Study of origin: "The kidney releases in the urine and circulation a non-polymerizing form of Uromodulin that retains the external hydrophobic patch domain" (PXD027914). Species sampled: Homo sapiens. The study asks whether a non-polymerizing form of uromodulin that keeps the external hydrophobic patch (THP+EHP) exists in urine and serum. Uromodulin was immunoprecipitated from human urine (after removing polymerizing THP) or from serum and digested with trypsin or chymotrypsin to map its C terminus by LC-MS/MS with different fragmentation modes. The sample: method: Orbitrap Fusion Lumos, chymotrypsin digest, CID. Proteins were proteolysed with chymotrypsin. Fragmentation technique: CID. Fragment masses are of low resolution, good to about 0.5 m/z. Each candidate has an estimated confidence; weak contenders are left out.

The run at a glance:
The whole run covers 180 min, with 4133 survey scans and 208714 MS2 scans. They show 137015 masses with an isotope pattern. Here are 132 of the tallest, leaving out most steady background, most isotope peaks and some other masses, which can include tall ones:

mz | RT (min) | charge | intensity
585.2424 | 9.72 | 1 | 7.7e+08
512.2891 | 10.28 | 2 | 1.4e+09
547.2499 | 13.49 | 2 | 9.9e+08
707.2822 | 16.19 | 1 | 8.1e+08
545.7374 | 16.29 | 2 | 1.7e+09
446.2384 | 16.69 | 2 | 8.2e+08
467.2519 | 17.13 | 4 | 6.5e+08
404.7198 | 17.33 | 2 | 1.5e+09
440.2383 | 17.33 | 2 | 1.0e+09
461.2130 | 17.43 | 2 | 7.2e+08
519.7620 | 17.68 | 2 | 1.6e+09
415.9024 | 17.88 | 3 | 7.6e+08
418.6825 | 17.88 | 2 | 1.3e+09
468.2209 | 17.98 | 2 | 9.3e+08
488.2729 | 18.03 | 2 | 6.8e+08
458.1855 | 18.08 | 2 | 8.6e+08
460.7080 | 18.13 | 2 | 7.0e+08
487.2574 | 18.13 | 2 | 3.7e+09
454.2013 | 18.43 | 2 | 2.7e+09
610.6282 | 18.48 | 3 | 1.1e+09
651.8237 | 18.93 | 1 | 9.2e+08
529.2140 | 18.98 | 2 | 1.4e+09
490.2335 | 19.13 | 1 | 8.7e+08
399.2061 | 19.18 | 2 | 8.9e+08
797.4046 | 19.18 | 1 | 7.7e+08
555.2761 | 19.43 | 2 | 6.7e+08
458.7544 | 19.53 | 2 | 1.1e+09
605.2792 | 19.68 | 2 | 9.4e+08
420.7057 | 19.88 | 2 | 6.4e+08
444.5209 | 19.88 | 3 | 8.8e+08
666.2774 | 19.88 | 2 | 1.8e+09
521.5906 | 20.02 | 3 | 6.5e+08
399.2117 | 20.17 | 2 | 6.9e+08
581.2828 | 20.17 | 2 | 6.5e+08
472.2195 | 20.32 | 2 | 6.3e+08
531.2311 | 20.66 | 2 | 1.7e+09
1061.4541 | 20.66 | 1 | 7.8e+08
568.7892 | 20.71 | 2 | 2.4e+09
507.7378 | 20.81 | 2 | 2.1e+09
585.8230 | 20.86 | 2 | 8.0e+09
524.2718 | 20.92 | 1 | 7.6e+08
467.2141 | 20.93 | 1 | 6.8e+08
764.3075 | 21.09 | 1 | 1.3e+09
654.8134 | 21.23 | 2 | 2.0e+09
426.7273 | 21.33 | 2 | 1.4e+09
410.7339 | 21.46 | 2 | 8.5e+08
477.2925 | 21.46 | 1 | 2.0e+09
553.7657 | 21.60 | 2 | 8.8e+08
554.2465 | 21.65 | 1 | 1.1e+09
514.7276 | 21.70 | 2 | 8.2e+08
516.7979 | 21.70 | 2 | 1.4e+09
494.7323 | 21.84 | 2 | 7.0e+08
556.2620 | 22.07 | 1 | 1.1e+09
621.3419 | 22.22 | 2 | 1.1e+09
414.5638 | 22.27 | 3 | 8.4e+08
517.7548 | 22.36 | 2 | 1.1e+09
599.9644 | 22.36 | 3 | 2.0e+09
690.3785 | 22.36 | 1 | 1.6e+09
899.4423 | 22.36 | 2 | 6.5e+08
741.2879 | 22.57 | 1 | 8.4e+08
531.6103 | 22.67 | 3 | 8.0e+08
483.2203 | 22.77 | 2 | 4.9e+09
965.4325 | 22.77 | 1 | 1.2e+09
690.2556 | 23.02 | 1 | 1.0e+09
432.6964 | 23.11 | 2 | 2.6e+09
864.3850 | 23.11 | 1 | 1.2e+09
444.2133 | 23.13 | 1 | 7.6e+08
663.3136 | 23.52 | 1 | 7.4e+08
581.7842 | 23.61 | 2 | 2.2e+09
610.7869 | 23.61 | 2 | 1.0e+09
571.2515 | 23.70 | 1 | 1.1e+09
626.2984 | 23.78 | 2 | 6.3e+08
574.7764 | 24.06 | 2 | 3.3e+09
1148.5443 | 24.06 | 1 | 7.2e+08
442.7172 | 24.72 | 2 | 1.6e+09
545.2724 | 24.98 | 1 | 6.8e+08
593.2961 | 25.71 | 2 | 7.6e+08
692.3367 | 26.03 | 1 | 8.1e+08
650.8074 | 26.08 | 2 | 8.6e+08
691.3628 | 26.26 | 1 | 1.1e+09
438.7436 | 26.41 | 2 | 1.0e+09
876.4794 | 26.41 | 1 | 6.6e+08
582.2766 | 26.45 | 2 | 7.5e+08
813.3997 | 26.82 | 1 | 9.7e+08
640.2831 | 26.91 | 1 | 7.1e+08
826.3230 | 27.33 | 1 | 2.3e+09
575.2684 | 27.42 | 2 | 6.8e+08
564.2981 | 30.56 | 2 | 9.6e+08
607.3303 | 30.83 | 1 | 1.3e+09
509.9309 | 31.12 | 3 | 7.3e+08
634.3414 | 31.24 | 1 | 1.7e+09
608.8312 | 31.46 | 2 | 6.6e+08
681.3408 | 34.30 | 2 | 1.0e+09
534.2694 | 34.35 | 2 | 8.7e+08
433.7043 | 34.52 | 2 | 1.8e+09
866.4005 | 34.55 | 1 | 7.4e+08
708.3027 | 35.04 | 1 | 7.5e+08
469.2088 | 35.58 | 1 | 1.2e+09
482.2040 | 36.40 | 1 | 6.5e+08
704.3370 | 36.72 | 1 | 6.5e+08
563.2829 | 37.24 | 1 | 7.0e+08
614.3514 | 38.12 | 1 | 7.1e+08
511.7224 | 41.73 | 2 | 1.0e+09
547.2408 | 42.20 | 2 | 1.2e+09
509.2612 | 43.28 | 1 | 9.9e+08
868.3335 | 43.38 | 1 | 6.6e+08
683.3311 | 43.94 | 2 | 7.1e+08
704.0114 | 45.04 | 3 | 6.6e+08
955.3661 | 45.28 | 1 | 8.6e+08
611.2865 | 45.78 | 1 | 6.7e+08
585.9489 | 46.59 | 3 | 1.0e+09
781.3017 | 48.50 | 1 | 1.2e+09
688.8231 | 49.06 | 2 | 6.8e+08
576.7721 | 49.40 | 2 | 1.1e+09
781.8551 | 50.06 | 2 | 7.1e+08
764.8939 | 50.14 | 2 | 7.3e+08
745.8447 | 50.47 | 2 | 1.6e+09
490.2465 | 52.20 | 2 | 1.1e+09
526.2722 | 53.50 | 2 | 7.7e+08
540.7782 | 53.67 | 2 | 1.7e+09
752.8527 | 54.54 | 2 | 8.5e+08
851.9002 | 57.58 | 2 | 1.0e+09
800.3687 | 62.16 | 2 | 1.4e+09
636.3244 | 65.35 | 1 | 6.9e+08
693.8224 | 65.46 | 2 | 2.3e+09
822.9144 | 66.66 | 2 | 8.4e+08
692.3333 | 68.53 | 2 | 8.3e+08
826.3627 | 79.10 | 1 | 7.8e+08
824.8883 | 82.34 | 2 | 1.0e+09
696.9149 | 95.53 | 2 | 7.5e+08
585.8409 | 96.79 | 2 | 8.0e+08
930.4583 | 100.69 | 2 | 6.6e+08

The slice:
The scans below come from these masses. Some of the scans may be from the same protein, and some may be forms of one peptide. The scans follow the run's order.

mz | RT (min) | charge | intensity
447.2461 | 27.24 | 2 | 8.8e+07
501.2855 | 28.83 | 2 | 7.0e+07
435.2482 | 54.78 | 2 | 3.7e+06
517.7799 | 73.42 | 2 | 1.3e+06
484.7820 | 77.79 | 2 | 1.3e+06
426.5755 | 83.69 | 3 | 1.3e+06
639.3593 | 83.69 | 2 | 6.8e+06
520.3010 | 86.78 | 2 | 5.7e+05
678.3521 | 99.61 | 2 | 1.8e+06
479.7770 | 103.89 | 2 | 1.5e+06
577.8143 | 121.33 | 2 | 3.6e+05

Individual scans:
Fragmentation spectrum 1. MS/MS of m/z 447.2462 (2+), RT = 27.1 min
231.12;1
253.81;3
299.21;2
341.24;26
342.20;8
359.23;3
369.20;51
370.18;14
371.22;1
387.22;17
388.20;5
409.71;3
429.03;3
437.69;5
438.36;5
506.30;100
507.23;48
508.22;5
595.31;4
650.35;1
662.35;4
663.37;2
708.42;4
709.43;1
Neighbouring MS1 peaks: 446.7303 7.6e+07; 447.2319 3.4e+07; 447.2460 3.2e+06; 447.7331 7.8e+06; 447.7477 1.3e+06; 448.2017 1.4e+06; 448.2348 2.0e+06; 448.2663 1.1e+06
Peptide: NAITHLPAG
Probability: 0.85
Lower-ranked matches: none of these - 0.15
Source protein: Carboxypeptidase N subunit 2 (CPN2, P22792)
Assigned peaks:
ion	m/z
b3+	299.21
precursor-H2O++	438.36
y6+	595.31
b6+	650.35
y7+	708.42
y7+ M+1	709.43

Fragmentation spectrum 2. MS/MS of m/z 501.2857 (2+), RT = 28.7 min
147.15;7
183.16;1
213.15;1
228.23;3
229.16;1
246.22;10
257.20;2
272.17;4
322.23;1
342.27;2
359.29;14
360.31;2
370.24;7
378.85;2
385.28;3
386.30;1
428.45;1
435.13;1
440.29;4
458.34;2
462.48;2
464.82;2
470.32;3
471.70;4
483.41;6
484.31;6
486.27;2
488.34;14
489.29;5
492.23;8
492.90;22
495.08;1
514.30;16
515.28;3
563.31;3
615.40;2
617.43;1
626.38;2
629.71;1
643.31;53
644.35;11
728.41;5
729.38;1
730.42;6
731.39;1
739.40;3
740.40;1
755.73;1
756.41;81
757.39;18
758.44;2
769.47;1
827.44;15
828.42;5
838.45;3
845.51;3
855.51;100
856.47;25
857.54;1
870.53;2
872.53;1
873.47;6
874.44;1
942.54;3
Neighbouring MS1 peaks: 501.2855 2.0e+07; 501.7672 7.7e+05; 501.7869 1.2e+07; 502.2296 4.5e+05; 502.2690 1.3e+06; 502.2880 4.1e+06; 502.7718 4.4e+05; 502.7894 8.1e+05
Peptide: RDLEELVK
Probability: 0.99
Source protein: Carboxypeptidase N subunit 2 (CPN2, P22792)
Assigned peaks:
ion	m/z
y1+	147.15
y2-H2O+	228.23
y2+	246.22
b2+	272.17
y3-NH3+	342.27
y3+	359.29
y3+ M+1	360.31
b3+	385.28
b3+ M+1	386.30
y4-H2O+	470.32
y4+	488.34
y4+ M+1	489.29
b4+	514.30
b4+ M+1	515.28
a5+	615.40
b5+	643.31
b5+ M+1	644.35
a6+	728.41
y6+	730.42
y6+ M+1	731.39
b6-NH3+	739.40
b6-NH3+ M+1	740.40
b6+	756.41
b6+ M+1	757.39
y7-H2O+ or a7+	827.44
b7-NH3+	838.45
y7+	845.51
b7+	855.51
b7+ M+1	856.47

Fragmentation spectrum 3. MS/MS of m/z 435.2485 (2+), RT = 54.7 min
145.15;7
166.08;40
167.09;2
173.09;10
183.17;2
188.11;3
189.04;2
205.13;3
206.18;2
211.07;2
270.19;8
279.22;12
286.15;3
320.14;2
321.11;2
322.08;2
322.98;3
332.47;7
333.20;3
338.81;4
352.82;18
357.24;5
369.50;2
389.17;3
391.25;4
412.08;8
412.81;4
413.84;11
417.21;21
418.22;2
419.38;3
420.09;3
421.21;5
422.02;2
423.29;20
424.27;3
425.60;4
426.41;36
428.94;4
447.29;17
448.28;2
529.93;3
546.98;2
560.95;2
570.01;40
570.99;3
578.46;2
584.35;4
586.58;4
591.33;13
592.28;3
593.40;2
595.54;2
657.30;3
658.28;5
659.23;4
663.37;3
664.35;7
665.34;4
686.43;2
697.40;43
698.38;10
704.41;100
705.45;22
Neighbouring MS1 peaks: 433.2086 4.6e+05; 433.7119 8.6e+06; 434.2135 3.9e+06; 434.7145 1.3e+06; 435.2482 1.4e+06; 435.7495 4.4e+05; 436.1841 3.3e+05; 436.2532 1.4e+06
Peptide: TALHPALF
Probability: 0.99
Source protein: Carboxypeptidase N subunit 2 (CPN2, P22792)
Assigned peaks:
ion	m/z
a2+	145.15
y1+	166.08
b2+	173.09
y2+	279.22
b3+	286.15
b7++	352.82
b4+	423.29
b4+ M+1	424.27
precursor-H2O++	426.41
y4+	447.29
y4+ M+1	448.28
y5+	584.35
b6+	591.33
b6+ M+1	592.28
b7-H2O+	686.43
y6+	697.40
y6+ M+1	698.38
b7+	704.41
b7+ M+1	705.45

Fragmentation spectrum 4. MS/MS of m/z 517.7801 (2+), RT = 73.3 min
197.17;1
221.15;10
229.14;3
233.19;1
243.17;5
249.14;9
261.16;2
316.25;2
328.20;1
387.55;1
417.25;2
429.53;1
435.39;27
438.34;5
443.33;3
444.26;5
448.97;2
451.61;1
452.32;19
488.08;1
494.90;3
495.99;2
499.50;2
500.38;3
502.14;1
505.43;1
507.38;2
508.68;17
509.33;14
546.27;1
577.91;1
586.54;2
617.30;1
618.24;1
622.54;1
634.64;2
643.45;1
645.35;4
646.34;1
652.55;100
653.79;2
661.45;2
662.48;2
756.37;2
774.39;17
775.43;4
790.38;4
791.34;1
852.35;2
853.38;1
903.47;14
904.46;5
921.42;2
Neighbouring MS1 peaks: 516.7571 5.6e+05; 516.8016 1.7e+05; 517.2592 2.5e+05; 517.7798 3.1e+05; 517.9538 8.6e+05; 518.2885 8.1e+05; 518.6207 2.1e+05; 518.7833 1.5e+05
Peptide: IFRDLEEL
Probability: 0.99
Source protein: Carboxypeptidase N subunit 2 (CPN2, P22792)
Assigned peaks:
ion	m/z
b7++ or y7-H2O++	452.32
precursor-H2O++	508.68
b5+	645.35
b5+ M+1	646.34
y6+ or b6+	774.39
b7+	903.47

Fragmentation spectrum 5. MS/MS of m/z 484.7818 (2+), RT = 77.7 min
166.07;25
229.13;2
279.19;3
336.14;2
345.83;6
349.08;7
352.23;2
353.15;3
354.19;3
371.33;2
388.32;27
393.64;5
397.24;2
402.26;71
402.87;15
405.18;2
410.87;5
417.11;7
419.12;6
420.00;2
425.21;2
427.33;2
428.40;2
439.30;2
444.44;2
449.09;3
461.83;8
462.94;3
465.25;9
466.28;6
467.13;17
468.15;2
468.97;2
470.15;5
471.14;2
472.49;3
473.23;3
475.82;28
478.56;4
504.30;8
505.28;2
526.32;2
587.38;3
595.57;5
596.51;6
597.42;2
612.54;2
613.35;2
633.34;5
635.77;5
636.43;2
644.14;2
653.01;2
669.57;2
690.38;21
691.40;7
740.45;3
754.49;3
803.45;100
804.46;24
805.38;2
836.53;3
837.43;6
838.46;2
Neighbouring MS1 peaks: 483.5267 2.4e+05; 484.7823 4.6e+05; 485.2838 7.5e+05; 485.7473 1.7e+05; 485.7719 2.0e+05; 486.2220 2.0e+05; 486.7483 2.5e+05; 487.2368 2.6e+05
Peptide: ITHLPAGIF
Probability: 0.99
Source protein: Carboxypeptidase N subunit 2 (CPN2, P22792)
Assigned peaks:
ion	m/z
y1+	166.07
y2+	279.19
y3+	336.14
b8++	402.26
b4+	465.25
precursor-H2O++	475.82
y5+	504.30
y5+ M+1	505.28
b6+	633.34
b7+	690.38
b7+ M+1	691.40
y7+	754.49
b8+	803.45
b8+ M+1	804.46
y8-H2O+	837.43
y8-H2O+ M+1	838.46

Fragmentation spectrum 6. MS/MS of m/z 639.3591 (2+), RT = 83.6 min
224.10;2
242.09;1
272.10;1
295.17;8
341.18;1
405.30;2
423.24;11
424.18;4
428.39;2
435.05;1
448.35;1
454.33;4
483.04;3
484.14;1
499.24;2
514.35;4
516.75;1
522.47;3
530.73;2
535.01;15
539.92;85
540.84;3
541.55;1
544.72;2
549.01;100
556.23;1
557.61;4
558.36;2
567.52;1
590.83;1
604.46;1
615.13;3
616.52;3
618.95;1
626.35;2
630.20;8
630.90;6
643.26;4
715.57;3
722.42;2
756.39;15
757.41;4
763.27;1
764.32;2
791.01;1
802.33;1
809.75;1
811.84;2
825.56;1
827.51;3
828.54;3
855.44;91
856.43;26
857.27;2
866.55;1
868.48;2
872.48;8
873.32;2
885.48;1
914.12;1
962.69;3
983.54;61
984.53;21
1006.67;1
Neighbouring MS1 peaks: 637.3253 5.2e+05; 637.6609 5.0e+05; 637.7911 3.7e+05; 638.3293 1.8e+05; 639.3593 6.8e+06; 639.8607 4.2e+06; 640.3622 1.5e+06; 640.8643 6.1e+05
Against scan 2, this peptide measures about 276.15 Da heavier. Recurring here: scan 2's b4+, b5+, b6+ and b7+. Shifted by that mass: scan 2's y1+ to 423.24 (y3+ here), y2+ to 522.47 (y4+ here).
Peptide: RDLEELVKLY
Probability: 0.99
Source protein: Carboxypeptidase N subunit 2 (CPN2, P22792)
Assigned peaks:
ion	m/z
y2+	295.17
y3+	423.24
y3+ M+1	424.18
b4+	514.35
y4+	522.47
b9-H2O++	539.92
b9++	549.01
precursor-H2O++	630.20
b5+	643.26
b6+	756.39
b6+ M+1	757.41
a7+	827.51
b7+	855.44
b7+ M+1	856.43
b8+	983.54
b8+ M+1	984.53

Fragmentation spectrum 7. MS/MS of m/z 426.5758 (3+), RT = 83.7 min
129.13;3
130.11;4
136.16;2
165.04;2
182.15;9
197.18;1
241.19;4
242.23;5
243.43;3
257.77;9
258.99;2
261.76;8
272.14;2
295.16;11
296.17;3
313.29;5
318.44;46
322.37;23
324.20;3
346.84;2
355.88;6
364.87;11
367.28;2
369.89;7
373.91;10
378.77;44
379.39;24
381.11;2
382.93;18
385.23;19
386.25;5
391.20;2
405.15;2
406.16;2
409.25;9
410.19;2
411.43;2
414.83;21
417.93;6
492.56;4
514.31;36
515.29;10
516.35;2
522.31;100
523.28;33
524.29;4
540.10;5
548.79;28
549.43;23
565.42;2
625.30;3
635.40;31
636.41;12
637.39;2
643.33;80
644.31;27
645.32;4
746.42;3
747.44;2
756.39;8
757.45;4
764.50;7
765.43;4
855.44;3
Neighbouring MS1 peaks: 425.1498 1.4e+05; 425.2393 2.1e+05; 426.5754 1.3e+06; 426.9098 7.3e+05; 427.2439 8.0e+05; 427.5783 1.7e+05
The same neutral mass as scan 6, in a different charge state and at about the same time. The peaks in common include that scan's b4+, b5+, b6+, b7+, b9++, y2+ and y4+.
Peptide: RDLEELVKLY
Probability: 0.99
Source protein: Carboxypeptidase N subunit 2 (CPN2, P22792)
Assigned peaks:
ion	m/z
a1+	129.13
immonium Y	136.16
y1+	182.15
b4++	257.77
y4++	261.76
b2+	272.14
y2+	295.16
y5++	318.44
b5++	322.37
b3-H2O+	367.28
y6-H2O++	373.91
b6++	378.77
y6++	382.93
b3+	385.23
b3+ M+1	386.25
b4+	514.31
b4+ M+1	515.29
y4+	522.31
y4+ M+1	523.28
b9++	548.79
b5-H2O+	625.30
y5+	635.40
y5+ M+1	636.41
b5+	643.33
b5+ M+1	644.31
y6-H2O+	746.42
y6-H2O+ M+1	747.44
b6+	756.39
b6+ M+1	757.45
y6+	764.50
y6+ M+1	765.43
b7+	855.44

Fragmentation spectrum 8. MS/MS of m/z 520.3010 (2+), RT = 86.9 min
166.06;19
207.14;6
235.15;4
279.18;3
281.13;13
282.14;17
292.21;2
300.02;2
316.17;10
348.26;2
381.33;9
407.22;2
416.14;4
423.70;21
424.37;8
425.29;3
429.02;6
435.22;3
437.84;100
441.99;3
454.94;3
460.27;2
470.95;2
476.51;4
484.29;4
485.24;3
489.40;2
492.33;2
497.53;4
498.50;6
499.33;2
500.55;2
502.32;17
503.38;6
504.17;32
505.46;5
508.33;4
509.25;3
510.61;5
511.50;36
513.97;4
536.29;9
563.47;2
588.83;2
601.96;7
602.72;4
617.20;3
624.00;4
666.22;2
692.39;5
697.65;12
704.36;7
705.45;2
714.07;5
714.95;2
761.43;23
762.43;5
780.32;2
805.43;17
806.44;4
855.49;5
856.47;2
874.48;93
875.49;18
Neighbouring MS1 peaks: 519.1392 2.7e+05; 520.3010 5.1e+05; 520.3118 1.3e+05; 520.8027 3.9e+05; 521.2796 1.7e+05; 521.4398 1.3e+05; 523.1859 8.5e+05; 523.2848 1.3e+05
Against scan 5, the neutral mass is about 71.04 Da heavier. Recurring here: scan 5's y1+, y2+ and y5+. Moved by the same mass, divided by the ion's charge: scan 5's b4+ to 536.29 (b5+ here), b6+ to 704.36 (b7+ here), b7+ to 761.43 (b8+ here), b8+ to 874.48 (b9+ here), b8++ to 437.84 (b9++ here).
Peptide: AITHLPAGIF
Probability: 0.99
Source protein: Carboxypeptidase N subunit 2 (CPN2, P22792)
Assigned peaks:
ion	m/z
y1+	166.06
y2+	279.18
b8++	381.33
y4+	407.22
b9++	437.84
y5+	504.17
a5+	508.33
precursor-H2O++	511.50
b5+	536.29
b7+	704.36
b7+ M+1	705.45
b8+	761.43
b8+ M+1	762.43
y8+	855.49
b9+	874.48
b9+ M+1	875.49

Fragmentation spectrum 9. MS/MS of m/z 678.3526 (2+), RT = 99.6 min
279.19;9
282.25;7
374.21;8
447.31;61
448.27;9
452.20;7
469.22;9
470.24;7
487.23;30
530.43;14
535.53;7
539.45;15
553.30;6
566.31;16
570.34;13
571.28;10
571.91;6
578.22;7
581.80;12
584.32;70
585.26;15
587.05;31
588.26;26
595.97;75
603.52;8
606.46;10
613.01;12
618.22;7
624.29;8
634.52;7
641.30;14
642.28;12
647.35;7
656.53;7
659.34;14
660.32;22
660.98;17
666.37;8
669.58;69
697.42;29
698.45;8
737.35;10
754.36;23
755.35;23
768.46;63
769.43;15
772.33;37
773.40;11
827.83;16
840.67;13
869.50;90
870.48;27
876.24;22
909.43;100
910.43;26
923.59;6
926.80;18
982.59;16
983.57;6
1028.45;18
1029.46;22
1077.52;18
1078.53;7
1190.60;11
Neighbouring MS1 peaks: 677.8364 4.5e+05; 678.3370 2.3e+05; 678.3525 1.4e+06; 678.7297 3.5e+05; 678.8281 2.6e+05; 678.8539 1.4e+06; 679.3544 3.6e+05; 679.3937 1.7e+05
Relative to scan 3, the neutral mass is about 486.21 Da heavier. Recurring here: that scan's y2+, y4+, y5+ and y6+. Moved by the same mass: that scan's b2+ to 659.34 (b7+ here), b3+ to 772.33 (b8+ here), b4+ to 909.43 (b9+ here), b6+ to 1077.52 (b11+ here), b7+ to 1190.60 (b12+ here).
Peptide: GSN[Deamidated]NLTALHPALF
Probability: 0.65
Lower-ranked matches: GSNN[Deamidated]LTALHPALF - 0.30
The doubt is over which residue is modified.
Source protein: Carboxypeptidase N subunit 2 (CPN2, P22792)
Assigned peaks under the best match:
ion	m/z
y2+	279.19
b4+	374.21
y4+	447.31
y4+ M+1	448.27
b5-H2O+	469.22
b5+	487.23
b11++	539.45
y5-H2O+	566.31
b6-H2O+	570.34
y5+	584.32
y5+ M+1	585.26
b12++	595.97
y11++	606.46
b7-H2O+	641.30
b7+	659.34
precursor-H2O++	669.58
y6+	697.42
y6+ M+1	698.45
b8-H2O+	754.36
y7+	768.46
y7+ M+1	769.43
b8+	772.33
b8+ M+1	773.40
y8+	869.50
y8+ M+1	870.48
b9+	909.43
b9+ M+1	910.43
y9+	982.59
y9+ M+1	983.57
b11+	1077.52
b12+	1190.60

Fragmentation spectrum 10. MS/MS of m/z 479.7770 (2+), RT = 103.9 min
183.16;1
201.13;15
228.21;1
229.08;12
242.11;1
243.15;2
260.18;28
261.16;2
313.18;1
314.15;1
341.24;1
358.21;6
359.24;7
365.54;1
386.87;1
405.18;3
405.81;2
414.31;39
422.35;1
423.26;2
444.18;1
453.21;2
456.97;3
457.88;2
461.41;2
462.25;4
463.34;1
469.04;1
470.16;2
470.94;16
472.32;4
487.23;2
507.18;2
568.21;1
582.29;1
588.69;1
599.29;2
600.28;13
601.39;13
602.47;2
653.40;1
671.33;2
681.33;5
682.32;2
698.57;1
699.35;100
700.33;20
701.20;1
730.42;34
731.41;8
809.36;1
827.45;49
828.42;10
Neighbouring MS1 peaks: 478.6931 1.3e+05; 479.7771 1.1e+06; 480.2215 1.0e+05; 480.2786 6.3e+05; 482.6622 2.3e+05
Peptide: DLEELVKL
Probability: 0.99
Source protein: Carboxypeptidase N subunit 2 (CPN2, P22792)
Assigned peaks:
ion	m/z
a2+	201.13
b2+	229.08
y2+	260.18
b3+	358.21
y3+	359.24
b7++	414.31
precursor-H2O++	470.94
y4+	472.32
b5+	600.28
y5+	601.39
y5+ M+1	602.47
a6+	671.33
b6-H2O+	681.33
b6-H2O+ M+1	682.32
b6+	699.35
b6+ M+1	700.33
y6+	730.42
y6+ M+1	731.41
b7+	827.45
b7+ M+1	828.42

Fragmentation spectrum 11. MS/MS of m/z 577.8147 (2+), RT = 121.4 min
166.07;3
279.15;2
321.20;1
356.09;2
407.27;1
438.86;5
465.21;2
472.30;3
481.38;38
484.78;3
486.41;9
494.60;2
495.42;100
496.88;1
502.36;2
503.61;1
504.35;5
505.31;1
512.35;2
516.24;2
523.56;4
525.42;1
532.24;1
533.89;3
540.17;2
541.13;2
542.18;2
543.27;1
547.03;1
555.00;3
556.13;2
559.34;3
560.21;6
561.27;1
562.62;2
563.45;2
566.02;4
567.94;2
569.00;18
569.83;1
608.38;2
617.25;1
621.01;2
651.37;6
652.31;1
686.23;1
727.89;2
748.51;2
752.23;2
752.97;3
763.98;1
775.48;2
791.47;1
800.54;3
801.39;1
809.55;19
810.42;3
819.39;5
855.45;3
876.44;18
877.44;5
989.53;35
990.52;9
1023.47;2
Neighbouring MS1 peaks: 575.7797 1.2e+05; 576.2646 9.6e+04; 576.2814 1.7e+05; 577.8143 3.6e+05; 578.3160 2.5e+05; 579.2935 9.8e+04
Relative to scan 8, this peptide measures about 115.03 Da heavier. Recurring here: scan 8's y1+, y2+, y5+ and y8+. Moved by the same mass, divided by the ion's charge: that scan's b5+ to 651.37 (b6+ here), b7+ to 819.39 (b8+ here), b8+ to 876.44 (b9+ here), b9+ to 989.53 (b10+ here), b9++ to 495.42 (b10++ here).
Peptide: N[Deamidated]AITHLPAGIF
Probability: 0.98
Source protein: Carboxypeptidase N subunit 2 (CPN2, P22792)
Assigned peaks:
ion	m/z
y1+	166.07
y2+	279.15
y9++	484.78
b10-H2O++	486.41
b10++	495.42
y5+	504.35
y5+ M+1	505.31
precursor-H2O++	569.00
b6+	651.37
b6+ M+1	652.31
b8+	819.39
y8+	855.45
b9+	876.44
b9+ M+1	877.44
b10+	989.53
b10+ M+1	990.52

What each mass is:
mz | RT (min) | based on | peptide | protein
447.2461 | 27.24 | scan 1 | NAITHLPAG | CPN2
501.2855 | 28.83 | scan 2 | RDLEELVK | CPN2
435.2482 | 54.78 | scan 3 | TALHPALF | CPN2
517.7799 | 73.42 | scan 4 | IFRDLEEL | CPN2
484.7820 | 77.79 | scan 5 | ITHLPAGIF | CPN2
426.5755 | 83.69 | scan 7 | RDLEELVKLY | CPN2
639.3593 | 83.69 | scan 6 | RDLEELVKLY | CPN2
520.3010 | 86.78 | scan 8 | AITHLPAGIF | CPN2
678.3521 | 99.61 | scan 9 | GSN[Deamidated]NLTALHPALF (site uncertain) | CPN2
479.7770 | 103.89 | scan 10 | DLEELVKL | CPN2
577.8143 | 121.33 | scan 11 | N[Deamidated]AITHLPAGIF | CPN2

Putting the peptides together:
- Scans 1, 2, 3, 4, 5, 6, 7, 8, 9, 10 and 11: 10 peptides of Carboxypeptidase N subunit 2 (CPN2, P22792). These scans cover residues 323-343 and 345-357 of its 545 residues.